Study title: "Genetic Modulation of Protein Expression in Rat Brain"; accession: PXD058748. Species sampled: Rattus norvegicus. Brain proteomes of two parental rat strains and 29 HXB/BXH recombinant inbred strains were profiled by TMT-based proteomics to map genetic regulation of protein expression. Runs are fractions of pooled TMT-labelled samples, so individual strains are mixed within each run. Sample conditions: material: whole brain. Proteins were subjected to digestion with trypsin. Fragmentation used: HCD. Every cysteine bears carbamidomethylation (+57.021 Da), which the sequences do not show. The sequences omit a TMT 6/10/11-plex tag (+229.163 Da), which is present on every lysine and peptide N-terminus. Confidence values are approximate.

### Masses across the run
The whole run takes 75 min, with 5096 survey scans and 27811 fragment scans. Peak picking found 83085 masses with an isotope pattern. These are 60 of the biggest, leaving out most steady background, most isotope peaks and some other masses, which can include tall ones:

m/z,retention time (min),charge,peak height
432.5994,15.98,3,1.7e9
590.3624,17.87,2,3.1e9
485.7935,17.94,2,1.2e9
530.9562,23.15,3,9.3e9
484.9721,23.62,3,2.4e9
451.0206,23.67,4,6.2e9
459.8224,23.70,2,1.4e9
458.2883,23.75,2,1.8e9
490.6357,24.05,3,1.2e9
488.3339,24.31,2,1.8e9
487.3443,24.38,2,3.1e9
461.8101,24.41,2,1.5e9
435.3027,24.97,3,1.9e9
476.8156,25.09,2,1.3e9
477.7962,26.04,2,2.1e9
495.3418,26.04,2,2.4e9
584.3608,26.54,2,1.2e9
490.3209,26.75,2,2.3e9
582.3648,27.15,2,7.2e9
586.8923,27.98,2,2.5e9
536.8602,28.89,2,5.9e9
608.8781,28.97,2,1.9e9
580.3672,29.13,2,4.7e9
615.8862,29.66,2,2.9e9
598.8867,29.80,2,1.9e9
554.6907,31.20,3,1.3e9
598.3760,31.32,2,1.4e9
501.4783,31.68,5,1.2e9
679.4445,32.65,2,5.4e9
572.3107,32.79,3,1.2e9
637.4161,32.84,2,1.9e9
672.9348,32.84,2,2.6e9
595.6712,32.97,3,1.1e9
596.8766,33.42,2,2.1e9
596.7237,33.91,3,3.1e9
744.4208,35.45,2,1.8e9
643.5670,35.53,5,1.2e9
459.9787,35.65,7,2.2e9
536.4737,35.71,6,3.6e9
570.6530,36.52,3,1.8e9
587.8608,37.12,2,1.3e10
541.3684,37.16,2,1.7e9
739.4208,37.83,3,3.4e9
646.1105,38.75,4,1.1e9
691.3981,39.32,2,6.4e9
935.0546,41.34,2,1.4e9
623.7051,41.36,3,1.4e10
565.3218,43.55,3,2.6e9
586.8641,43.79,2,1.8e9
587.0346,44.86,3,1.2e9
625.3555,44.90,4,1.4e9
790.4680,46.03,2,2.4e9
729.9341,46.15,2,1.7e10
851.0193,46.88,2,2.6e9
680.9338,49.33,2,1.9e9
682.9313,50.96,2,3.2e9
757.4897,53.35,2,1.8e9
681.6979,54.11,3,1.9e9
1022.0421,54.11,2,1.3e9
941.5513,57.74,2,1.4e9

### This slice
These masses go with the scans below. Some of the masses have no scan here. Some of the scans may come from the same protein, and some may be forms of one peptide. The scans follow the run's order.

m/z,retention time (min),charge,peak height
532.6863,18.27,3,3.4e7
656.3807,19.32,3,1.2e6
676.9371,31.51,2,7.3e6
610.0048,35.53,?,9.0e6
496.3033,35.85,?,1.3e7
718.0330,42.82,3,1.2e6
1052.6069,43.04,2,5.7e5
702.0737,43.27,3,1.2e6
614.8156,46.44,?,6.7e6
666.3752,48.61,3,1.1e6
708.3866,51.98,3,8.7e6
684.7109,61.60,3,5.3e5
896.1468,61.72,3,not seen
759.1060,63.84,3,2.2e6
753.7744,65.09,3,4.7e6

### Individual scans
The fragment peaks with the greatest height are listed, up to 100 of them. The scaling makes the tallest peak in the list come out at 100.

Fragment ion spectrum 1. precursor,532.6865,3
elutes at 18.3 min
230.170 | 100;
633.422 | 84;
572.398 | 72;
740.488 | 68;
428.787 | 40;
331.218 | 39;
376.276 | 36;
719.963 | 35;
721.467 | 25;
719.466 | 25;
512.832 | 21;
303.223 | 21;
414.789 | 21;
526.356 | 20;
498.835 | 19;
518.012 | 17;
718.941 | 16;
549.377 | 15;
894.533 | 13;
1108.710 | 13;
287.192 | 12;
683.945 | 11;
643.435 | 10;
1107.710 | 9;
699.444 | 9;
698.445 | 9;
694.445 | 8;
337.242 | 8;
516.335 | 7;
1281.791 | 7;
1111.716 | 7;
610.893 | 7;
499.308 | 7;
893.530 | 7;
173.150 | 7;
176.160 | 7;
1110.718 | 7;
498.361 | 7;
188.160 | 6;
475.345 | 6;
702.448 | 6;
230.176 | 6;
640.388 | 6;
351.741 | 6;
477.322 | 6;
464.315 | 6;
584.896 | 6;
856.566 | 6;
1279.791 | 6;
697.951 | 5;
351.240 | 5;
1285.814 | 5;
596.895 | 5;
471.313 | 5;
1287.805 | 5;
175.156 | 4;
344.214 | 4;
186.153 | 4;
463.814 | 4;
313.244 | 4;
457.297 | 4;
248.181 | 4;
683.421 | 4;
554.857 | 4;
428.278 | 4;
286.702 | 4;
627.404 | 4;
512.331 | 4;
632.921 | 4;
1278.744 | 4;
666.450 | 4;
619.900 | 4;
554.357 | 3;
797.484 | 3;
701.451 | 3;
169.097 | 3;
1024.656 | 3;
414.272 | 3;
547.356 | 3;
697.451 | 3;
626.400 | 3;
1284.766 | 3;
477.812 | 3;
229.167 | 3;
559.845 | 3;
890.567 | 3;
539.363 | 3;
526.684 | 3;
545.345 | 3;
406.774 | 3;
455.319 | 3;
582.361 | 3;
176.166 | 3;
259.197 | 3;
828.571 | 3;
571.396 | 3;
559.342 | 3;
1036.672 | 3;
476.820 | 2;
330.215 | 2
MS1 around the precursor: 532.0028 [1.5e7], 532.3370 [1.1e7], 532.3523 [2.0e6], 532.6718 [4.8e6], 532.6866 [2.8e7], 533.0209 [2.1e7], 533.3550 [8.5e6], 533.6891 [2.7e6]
Best hit: TPAKPAPVK
Confidence: 99%
Also possible: none
Fragment assignments: y1+ 376.276; y2+ 475.345; y3+ 572.398; y3++ 286.702; y4+ 643.435; y5+ 740.488; y6++ 549.377; y7++ 584.896; y8++ 633.422; b1+ 331.218; b3+ 499.308; b4+ 856.566; b4++ 428.787; b6+ 1024.656; b6++ 512.832; b8++ 610.893; a1+ 303.223; a3+ 471.313; a4+ 828.571; precursor-H2O+++ 526.684; int(PA) 169.097; int(KP) 455.319; int(PAK) 526.356; int(PAKPA) 694.445; whole tag 230.170

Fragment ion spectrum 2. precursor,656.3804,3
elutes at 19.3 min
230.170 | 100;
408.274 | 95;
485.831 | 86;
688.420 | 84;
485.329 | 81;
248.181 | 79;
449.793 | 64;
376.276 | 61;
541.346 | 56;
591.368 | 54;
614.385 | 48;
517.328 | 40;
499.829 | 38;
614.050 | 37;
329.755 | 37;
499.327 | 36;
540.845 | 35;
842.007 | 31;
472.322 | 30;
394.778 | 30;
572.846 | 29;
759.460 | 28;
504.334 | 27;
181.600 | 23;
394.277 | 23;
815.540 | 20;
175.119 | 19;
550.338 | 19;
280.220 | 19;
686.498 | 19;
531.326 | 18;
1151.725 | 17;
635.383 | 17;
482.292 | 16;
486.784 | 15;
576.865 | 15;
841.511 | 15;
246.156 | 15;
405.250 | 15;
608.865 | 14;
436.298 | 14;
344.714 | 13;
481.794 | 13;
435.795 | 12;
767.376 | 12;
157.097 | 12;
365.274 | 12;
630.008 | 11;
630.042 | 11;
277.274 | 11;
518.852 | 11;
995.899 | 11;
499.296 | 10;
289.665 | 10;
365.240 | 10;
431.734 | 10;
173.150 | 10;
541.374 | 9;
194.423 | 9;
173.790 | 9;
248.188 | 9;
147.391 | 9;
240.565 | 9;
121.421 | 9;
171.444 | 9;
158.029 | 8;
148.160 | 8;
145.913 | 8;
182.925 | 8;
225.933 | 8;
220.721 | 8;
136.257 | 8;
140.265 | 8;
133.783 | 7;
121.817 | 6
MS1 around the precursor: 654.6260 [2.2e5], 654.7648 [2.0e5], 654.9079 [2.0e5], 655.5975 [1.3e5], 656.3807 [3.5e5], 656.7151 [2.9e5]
Best hit: KVEM(ox)VM(ox)APSQK
Confidence: 99%
Also possible: none
Fragment assignments: y1+ 376.276; y2+ 504.334; y3+ 591.368; y4+ 688.420; y4++ 344.714; y5+ 759.460; b2+ 686.498; b3+ 815.540; b3++ 408.274; b4++ 481.794; b5++ 531.326; whole tag 230.170

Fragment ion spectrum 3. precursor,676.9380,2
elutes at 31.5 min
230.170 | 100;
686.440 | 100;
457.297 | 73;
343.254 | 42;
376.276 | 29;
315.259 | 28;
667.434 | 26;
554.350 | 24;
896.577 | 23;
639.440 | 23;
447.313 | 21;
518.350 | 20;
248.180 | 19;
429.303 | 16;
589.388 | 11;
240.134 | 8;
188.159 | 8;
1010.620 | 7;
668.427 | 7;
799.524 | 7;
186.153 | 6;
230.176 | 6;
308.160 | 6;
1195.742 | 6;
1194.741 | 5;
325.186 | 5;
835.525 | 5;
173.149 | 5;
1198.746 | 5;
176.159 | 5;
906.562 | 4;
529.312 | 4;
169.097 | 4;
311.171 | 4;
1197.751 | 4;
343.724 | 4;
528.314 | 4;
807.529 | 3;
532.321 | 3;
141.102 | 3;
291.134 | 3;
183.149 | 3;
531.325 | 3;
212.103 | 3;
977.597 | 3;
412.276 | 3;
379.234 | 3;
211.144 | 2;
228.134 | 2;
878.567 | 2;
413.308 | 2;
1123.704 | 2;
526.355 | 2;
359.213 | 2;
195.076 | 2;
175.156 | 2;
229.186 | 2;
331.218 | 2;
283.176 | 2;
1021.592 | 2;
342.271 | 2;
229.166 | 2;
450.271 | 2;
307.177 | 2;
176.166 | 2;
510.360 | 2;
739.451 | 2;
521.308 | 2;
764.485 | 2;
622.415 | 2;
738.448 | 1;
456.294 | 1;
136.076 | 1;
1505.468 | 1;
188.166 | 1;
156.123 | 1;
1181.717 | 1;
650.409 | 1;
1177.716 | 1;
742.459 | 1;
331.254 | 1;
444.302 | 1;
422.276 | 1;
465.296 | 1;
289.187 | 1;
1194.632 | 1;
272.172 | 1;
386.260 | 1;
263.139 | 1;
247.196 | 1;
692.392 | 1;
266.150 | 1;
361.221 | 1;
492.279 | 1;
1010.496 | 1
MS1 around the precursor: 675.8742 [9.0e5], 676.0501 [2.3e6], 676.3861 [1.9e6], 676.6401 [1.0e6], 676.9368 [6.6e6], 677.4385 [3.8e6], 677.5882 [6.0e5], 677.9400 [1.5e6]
Best hit: LNPLPAAAK
Confidence: 99%
Also possible: none
Fragment assignments: y1+ 376.276; y2+ 447.313; y3+ 518.350; y4+ 589.388; y5+ 686.440; y5++ 343.724; y6+ 799.524; y7+ 896.577; y8+ 1010.620; b1+ 343.254; b2+ 457.297; b3+ 554.350; b4+ 667.434; b5+ 764.485; b6+ 835.525; b7+ 906.562; b8+ 977.597; b4-NH3+ 650.409; a1+ 315.259; a2+ 429.303; a3+ 526.355; a4+ 639.440; a6+ 807.529; a7+ 878.567; precursor-NH3++ 668.427; int(PA-CO) 141.102; int(PA) 169.097; int(PL-CO) 183.149; int(PL) 211.144; int(NP) 212.103; int(PAA) 240.134; int(PAAA) 311.171; int(NPL) 325.186; int(PLPA) 379.234; int(PLPAA) 450.271; int(PLPAAA) 521.308; whole tag 230.170

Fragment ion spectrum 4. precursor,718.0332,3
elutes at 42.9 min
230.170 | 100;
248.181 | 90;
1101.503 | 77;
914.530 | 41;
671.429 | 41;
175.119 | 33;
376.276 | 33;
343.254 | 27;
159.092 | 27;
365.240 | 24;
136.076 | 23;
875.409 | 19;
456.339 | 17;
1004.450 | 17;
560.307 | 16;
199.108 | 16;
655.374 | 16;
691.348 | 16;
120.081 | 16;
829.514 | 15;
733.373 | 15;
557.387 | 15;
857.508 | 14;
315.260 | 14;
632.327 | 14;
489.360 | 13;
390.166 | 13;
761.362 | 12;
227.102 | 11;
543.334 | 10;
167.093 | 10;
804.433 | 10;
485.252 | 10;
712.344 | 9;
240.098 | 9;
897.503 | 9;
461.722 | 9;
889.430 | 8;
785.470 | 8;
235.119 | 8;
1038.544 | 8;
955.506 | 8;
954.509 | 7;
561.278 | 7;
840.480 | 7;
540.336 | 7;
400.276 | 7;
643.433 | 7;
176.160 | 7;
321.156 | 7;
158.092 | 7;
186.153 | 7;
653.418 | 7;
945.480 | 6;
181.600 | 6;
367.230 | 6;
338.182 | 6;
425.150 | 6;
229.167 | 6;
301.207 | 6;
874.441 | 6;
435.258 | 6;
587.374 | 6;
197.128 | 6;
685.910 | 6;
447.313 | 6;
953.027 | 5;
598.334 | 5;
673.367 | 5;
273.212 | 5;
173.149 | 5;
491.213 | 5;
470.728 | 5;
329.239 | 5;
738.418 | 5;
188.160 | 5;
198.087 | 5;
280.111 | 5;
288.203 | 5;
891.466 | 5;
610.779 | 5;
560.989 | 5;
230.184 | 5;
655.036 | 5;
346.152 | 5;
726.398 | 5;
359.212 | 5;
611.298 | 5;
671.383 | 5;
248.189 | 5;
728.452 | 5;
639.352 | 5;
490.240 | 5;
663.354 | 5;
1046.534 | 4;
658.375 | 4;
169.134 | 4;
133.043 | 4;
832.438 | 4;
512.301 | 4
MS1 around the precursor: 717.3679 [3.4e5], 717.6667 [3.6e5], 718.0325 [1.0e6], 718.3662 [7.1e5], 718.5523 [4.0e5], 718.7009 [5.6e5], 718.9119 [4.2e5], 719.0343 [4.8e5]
Best hit: ILTNWGHPEYTCIYR
Confidence: 99%
Also possible: none
Fragment assignments: y1+ 175.119; y2+ 338.182; y4+ 611.298; y5+ 712.344; y6+ 875.409; y7+ 1004.450; y8+ 1101.503; b1+ 343.254; b2+ 456.339; b3+ 557.387; b4+ 671.429; b5+ 857.508; b6+ 914.530; b9++ 639.352; y1-NH3+ 158.092; y2-NH3+ 321.156; y9-H2O++ 610.779; b4-H2O+ 653.418; b5-NH3+ 840.480; b6-NH3+ 897.503; a1+ 315.260; a4+ 643.433; a5+ 829.514; int(PEY) 390.166; int(YTC) 425.150; int(PEYT) 491.213; immonium C(cam) 133.043; immonium Y 136.076; immonium W 159.092; whole tag 230.170

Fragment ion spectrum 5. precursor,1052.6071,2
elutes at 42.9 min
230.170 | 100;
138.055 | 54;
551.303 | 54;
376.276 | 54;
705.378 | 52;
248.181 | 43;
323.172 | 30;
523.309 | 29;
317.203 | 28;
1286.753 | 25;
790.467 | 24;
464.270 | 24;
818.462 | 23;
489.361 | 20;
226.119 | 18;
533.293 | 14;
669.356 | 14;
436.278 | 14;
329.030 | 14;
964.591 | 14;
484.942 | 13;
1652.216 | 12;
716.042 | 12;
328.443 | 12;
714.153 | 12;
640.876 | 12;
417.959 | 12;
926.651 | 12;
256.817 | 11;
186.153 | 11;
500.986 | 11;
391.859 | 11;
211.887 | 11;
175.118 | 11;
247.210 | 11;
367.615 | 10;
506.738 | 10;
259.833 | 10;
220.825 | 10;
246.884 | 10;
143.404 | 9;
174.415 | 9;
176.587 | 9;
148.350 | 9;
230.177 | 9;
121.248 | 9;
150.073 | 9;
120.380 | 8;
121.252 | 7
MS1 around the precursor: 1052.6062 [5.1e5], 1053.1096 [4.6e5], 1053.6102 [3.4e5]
Best hit: SFSPGLPPQSSSLTLK
Confidence: 99%
Also possible: none
Fragment assignments: y1+ 376.276; y2+ 489.361; y7+ 964.591; y10+ 1286.753; b1+ 317.203; b2+ 464.270; b3+ 551.303; b5+ 705.378; b6+ 818.462; b3-H2O+ 533.293; a2+ 436.278; a3+ 523.309; a6+ 790.467; int(PPQ) 323.172; whole tag 230.170

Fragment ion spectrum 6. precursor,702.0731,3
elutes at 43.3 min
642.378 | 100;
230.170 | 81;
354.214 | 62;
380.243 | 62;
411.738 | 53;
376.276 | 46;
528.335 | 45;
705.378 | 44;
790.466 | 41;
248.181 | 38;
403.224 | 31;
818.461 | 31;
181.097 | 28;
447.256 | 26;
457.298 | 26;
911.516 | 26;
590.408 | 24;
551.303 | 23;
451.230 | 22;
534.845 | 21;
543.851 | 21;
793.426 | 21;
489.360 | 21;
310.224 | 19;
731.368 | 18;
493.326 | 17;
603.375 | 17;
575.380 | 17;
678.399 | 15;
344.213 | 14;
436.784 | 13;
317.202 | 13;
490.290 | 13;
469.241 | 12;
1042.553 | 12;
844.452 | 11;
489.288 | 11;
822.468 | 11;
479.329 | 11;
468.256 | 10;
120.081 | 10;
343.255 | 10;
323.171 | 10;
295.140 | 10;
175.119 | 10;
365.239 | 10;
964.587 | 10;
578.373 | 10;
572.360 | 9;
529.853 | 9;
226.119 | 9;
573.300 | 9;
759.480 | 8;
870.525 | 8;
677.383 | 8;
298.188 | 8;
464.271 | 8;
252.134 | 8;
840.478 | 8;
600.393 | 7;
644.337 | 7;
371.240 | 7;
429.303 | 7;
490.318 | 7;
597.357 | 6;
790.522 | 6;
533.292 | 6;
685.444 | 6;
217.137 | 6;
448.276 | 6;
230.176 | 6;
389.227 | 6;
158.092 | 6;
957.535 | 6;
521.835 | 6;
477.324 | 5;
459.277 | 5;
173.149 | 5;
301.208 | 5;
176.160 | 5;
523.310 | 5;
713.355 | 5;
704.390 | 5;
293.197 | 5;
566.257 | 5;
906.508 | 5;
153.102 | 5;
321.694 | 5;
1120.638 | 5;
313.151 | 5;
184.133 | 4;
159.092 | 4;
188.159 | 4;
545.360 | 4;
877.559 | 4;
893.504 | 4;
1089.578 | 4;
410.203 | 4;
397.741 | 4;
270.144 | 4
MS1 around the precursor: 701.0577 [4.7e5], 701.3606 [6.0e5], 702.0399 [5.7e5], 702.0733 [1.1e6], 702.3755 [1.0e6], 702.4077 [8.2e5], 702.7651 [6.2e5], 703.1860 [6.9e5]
Same neutral mass as scan 5, at another charge and at about the same time. The peaks in common include that scan's b1+, b2+, b3+, b5+, b6+, y1+, y2+ and y7+.
Best hit: SFSPGLPPQSSSLTLK
Confidence: 99%
Also possible: none
Fragment assignments: y1+ 376.276; y2+ 489.360; y3+ 590.408; y5+ 790.522; y6+ 877.559; y7+ 964.587; b1+ 317.202; b2+ 464.271; b3+ 551.303; b5+ 705.378; b6+ 818.461; b3-H2O+ 533.292; a3+ 523.310; a5+ 677.383; a6+ 790.466; immonium F 120.081; whole tag 230.170

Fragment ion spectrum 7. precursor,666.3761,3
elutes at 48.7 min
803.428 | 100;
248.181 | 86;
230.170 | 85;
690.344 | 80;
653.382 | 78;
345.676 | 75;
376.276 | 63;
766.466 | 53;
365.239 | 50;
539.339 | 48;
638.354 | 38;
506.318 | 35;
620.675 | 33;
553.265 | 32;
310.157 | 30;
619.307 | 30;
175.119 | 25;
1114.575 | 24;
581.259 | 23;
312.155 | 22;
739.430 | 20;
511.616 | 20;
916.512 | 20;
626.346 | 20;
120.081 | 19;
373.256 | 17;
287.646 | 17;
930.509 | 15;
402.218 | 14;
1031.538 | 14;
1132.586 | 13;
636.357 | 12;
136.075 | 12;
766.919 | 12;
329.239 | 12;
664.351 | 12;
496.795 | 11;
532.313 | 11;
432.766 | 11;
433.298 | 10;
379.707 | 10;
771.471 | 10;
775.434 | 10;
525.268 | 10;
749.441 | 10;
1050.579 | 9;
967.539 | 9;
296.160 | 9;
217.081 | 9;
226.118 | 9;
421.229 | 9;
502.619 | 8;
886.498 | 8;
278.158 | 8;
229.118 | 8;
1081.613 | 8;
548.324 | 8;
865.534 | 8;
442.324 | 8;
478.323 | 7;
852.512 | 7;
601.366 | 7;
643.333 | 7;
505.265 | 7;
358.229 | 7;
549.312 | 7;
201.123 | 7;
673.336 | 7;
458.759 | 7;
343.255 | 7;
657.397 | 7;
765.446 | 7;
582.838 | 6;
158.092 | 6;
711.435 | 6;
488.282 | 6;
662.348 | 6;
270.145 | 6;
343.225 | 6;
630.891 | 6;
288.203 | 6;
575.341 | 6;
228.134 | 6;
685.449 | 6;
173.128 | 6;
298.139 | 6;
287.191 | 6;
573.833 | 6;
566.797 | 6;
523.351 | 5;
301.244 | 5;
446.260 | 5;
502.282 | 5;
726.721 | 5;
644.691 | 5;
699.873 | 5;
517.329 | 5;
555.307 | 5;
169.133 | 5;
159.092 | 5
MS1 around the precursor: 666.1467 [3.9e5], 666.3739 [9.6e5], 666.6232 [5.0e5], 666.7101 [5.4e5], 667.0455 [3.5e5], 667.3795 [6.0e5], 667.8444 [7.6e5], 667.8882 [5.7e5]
Best hit: QM(ox)NAIIDTVINYK
Confidence: 99%
Also possible: none
Fragment assignments: y1+ 376.276; y2+ 539.339; y3+ 653.382; y4+ 766.466; y5+ 865.534; y7+ 1081.613; b1+ 358.229; b2+ 505.265; b3+ 619.307; b4+ 690.344; b5+ 803.428; b6+ 916.512; b7+ 1031.538; b8+ 1132.586; y3-NH3+ 636.357; y4-NH3+ 749.441; b3-CH4SO+ 555.307; b4-CH4SO+ 626.346; b5-CH4SO+ 739.430; b6-CH4SO+ 852.512; b7-CH4SO+ 967.539; b8-H2O+ 1114.575; a4+ 662.348; a5+ 775.434; immonium Y 136.075; whole tag 230.170

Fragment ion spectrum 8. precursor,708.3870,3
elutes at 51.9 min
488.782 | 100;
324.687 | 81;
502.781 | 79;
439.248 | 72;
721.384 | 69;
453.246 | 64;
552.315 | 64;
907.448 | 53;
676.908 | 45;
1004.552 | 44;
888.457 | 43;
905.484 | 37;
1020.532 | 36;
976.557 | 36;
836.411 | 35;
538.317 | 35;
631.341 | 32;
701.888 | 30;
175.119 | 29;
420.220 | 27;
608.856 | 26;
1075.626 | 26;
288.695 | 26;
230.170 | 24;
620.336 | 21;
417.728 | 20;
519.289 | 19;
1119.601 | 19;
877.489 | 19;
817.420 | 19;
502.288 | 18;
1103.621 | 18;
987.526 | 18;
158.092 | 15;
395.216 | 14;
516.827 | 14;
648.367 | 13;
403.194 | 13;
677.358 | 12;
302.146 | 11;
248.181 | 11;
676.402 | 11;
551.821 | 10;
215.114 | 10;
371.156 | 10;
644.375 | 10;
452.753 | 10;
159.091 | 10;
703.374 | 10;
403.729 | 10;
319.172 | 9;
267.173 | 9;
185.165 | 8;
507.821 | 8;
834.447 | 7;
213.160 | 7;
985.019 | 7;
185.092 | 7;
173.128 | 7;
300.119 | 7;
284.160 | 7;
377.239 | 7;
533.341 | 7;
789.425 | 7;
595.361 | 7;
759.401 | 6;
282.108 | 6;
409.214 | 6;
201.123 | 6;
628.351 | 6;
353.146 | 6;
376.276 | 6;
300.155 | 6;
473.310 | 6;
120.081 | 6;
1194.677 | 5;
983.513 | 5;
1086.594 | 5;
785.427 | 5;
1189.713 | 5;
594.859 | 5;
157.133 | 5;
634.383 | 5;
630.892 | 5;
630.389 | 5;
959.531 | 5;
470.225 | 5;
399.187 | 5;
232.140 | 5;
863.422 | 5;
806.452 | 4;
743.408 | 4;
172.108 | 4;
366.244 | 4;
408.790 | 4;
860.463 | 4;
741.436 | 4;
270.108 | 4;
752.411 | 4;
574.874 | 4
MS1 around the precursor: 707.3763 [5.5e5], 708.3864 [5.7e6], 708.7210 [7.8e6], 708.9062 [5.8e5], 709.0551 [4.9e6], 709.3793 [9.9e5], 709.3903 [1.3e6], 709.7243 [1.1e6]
Best hit: FRDWAVVLADTTVTSGR
Confidence: 99%
Also possible: none
Fragment assignments: y1+ 175.119; y2+ 232.140; y3+ 319.172; y4+ 420.220; y5+ 519.289; y6+ 620.336; y7+ 721.384; y8+ 836.411; y9+ 907.448; y10+ 1020.532; y11+ 1119.601; b1+ 377.239; b2+ 533.341; b2++ 267.173; b3+ 648.367; b3++ 324.687; b4+ 834.447; b4++ 417.728; b5+ 905.484; b5++ 453.246; b6+ 1004.552; b6++ 502.781; b7+ 1103.621; b7++ 552.315; b8++ 608.856; b9++ 644.375; b10++ 701.888; b11++ 752.411; y1-NH3+ 158.092; y2-NH3+ 215.114; y3-NH3+ 302.146; y4-NH3+ 403.194; y7-H2O+ 703.374; b3-NH3+ 631.341; b4-NH3+ 817.420; b4-NH3++ 409.214; b5-NH3+ 888.457; b6-NH3+ 987.526; b7-NH3+ 1086.594; b11-H2O++ 743.408; a4+ 806.452; a5+ 877.489; a6+ 976.557; a7+ 1075.626; int(TV-CO) 173.128; int(VL-CO) 185.165; int(TV) 201.123; int(VL) 213.160; int(LAD) 300.155; immonium F 120.081; immonium W 159.091; whole tag 230.170

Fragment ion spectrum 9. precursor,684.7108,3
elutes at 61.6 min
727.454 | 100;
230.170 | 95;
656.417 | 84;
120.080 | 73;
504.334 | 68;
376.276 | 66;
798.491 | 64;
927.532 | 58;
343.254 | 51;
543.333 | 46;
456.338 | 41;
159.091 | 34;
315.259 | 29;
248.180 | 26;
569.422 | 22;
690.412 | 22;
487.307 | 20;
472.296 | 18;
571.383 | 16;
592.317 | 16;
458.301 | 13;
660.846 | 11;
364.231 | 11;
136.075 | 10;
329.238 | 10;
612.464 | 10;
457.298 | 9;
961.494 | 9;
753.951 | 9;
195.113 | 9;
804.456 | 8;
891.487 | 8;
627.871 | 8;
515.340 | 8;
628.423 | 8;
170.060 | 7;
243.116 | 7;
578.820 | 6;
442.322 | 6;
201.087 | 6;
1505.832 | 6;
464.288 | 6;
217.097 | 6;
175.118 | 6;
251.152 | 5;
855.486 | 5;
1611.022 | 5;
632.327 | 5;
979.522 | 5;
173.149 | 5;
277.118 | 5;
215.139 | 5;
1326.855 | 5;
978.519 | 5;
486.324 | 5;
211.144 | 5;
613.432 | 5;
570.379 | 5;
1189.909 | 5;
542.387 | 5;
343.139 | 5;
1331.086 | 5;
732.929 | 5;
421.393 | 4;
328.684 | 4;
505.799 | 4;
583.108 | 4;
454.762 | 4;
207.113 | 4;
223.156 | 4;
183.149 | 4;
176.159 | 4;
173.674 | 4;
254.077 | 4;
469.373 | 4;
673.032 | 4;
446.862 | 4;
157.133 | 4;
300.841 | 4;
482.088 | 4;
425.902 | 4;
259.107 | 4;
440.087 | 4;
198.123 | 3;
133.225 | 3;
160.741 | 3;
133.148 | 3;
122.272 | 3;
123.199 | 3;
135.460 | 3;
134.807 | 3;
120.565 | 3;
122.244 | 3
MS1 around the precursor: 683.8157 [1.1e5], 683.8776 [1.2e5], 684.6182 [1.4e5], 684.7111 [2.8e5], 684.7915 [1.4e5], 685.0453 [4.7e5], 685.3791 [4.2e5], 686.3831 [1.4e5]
Best hit: LEALAAEFSSNWQK
Confidence: 99%
Also possible: none
Fragment assignments: y1+ 376.276; y2+ 504.334; y3+ 690.412; y4+ 804.456; y5+ 891.487; y6+ 978.519; b1+ 343.254; b2+ 472.296; b3+ 543.333; b4+ 656.417; b5+ 727.454; b6+ 798.491; b7+ 927.532; y2-H2O+ 486.324; y2-NH3+ 487.307; y6-NH3+ 961.494; a1+ 315.259; a3+ 515.340; a4+ 628.423; int(EA) 201.087; int(EF-H2O) 259.107; int(EF) 277.118; immonium F 120.080; immonium W 159.091; whole tag 230.170; y6+ 13C 979.522

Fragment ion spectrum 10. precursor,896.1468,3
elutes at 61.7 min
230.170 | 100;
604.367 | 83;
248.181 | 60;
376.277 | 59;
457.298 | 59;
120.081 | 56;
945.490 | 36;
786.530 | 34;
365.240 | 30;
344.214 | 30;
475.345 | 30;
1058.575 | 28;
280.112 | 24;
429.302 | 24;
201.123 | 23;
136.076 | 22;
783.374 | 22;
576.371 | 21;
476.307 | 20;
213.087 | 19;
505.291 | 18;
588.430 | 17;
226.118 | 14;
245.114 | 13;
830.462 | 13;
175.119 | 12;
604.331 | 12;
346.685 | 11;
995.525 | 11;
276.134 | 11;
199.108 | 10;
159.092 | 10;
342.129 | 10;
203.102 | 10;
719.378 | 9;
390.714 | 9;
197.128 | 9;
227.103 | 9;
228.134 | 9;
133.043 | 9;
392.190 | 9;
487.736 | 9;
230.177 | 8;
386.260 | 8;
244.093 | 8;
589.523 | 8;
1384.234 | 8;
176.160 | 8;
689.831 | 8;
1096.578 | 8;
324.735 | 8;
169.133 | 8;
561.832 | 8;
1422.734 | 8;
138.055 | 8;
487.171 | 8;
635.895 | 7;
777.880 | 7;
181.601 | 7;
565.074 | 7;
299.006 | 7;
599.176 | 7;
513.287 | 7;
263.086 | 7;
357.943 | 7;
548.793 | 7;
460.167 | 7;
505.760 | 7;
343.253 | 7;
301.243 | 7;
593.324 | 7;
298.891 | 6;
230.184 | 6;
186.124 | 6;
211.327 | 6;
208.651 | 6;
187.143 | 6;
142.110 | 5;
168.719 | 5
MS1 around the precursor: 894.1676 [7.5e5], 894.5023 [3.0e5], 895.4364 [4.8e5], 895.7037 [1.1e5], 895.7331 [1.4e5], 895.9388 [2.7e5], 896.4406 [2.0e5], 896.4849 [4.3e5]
Best hit: FVCM(ox)LVTEDNVFEAPTLVK
Confidence: 90%
Also possible: none
Fragment assignments: y1+ 376.277; y2+ 475.345; y3+ 588.430; y5+ 786.530; b2+ 476.307; b4+ 783.374; b6+ 995.525; b7+ 1096.578; b4-CH4SO+ 719.378; immonium F 120.081; immonium C(cam) 133.043; whole tag 230.170

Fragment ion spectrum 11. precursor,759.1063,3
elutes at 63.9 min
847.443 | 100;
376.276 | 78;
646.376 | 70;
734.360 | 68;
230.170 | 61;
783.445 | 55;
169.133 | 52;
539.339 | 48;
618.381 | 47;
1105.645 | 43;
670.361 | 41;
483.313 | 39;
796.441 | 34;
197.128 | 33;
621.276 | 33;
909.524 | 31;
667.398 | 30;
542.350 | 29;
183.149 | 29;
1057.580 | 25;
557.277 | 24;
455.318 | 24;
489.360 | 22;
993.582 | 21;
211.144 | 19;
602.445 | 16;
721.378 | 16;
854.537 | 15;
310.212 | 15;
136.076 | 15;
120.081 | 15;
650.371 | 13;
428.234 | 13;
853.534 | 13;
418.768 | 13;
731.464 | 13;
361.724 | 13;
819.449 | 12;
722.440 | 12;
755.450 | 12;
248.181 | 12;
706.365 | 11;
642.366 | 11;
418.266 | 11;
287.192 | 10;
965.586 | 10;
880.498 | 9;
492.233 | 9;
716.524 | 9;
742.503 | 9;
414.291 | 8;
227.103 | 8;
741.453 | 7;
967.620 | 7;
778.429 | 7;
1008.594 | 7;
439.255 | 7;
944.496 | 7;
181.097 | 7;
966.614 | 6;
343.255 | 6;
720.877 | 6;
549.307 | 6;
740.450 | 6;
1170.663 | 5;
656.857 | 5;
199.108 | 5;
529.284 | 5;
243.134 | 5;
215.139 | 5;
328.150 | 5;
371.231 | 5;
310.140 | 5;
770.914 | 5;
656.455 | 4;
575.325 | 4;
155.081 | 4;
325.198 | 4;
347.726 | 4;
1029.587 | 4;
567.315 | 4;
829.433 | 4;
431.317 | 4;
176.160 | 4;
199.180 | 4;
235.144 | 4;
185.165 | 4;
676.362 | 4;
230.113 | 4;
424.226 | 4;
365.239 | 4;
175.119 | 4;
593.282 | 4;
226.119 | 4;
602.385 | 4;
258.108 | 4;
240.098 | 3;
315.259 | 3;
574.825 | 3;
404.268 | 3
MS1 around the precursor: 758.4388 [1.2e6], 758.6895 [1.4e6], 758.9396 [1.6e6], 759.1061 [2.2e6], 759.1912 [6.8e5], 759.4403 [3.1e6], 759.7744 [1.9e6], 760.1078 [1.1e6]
Best hit: M(ox)DELLPLIPVLEQYK
Confidence: 99%
Also possible: none
Fragment assignments: y1+ 376.276; y2+ 539.339; y3+ 667.398; y4+ 796.441; y5+ 909.524; y6+ 1008.594; y7+ 1105.645; b2+ 492.233; b3+ 621.276; b4+ 734.360; b5+ 847.443; b6+ 944.496; b7+ 1057.580; b8+ 1170.663; y3-NH3+ 650.371; y4-H2O+ 778.429; b2-CH4SO+ 428.234; b3-CH4SO+ 557.277; b4-CH4SO+ 670.361; b5-CH4SO+ 783.445; b5-H2O+ 829.433; b6-CH4SO+ 880.498; b7-CH4SO+ 993.582; a3+ 593.282; a4+ 706.365; a5+ 819.449; a7+ 1029.587; int(IPV) 310.212; int(PVLE) 439.255; int(PVLEQ) 567.315; immonium Y 136.076; whole tag 230.170

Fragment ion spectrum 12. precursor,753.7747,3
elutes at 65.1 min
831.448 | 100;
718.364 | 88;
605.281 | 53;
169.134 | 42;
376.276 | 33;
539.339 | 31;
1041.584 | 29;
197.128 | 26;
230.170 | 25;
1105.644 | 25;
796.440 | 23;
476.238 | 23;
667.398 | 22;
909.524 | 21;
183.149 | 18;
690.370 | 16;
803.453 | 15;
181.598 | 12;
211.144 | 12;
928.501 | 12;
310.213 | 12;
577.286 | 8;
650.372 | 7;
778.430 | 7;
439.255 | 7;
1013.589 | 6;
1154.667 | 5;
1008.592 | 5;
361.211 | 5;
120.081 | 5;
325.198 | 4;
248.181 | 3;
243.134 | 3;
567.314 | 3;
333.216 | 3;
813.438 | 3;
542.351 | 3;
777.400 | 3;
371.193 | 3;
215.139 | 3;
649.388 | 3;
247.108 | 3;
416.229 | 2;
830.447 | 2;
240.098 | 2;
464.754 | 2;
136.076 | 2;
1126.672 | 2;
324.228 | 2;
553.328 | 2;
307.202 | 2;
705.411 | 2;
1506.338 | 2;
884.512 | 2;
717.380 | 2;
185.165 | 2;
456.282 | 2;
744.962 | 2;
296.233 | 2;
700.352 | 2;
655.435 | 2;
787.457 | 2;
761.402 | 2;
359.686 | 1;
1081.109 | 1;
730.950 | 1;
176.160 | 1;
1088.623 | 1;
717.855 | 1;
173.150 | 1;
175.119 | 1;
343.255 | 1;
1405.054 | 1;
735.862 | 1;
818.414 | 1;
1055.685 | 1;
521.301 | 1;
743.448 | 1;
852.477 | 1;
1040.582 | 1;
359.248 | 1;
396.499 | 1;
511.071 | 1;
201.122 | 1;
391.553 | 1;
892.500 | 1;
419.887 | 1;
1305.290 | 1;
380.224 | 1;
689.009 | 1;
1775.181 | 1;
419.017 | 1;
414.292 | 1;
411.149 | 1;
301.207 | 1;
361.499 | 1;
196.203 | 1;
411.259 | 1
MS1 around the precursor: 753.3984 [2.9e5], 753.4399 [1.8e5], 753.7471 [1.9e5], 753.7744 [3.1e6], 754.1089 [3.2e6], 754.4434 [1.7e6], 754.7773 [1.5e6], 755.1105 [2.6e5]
Against scan 11, the neutral mass is about 15.99 Da lighter. The peaks in common include that scan's y1+, y2+, y3+, y4+, y5+, y6+ and y7+. Shifted by that mass: that scan's b2+ to 476.238, b3+ to 605.281, b4+ to 718.364, b5+ to 831.448, b6+ to 928.501.
Best hit: MDELLPLIPVLEQYK
Confidence: 99%
Also possible: none
Fragment assignments: y1+ 376.276; y2+ 539.339; y3+ 667.398; y4+ 796.440; y5+ 909.524; y6+ 1008.592; y7+ 1105.644; y7++ 553.328; b1+ 361.211; b2+ 476.238; b3+ 605.281; b4+ 718.364; b5+ 831.448; b6+ 928.501; b7+ 1041.584; b8+ 1154.667; y1-NH3+ 359.248; y3-H2O+ 649.388; y3-NH3+ 650.372; y4-H2O+ 778.430; y5-NH3+ 892.500; y7-NH3+ 1088.623; b4-H2O+ 700.352; b5-H2O+ 813.438; a1+ 333.216; a3+ 577.286; a4+ 690.370; a5+ 803.453; a7+ 1013.589; a8+ 1126.672; int(PV-CO) 169.134; int(LP-CO) 183.149; int(PV) 197.128; int(LP) 211.144; int(EL-CO) 215.139; int(EL) 243.134; int(IPV) 310.213; int(LLP) 324.228; int(LEQ) 371.193; int(PVLE) 439.255; int(PVLEQ) 567.314; immonium Y 136.076; whole tag 230.170

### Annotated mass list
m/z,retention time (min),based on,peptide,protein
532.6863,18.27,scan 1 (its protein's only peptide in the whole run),TPAKPAPVK,Nolc1 (rests on one peptide)
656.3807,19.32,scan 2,KVEM(ox)VM(ox)APSQK,Ktn1
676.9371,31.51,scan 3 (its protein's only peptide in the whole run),LNPLPAAAK,Mia3 (rests on one peptide)
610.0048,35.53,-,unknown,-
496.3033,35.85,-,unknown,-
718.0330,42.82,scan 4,ILTNWGHPEYTCIYR,Sun2
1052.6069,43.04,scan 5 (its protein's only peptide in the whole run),SFSPGLPPQSSSLTLK,Fitm2 (rests on one peptide)
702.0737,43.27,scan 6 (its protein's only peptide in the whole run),SFSPGLPPQSSSLTLK,Fitm2 (rests on one peptide)
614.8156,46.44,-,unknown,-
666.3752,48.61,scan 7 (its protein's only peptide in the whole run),QM(ox)NAIIDTVINYK,Smarca2 (rests on one peptide)
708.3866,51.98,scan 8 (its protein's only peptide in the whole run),FRDWAVVLADTTVTSGR,Spryd4 (rests on one peptide)
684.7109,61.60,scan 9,LEALAAEFSSNWQK,Sun2
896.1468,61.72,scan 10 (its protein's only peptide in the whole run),FVCM(ox)LVTEDNVFEAPTLVK,Alcam (rests on one peptide)
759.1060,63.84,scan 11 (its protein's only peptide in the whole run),M(ox)DELLPLIPVLEQYK,Olfm3 (rests on one peptide)
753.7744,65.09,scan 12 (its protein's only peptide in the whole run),MDELLPLIPVLEQYK,Olfm3 (rests on one peptide)

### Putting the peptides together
- Scans 4 and 9: 2 peptides of Similar to SUN2 (Predicted), isoform CRA_a (Sun2, A6HST7). These scans cover residues 300-313 and 707-721 of its 730 residues.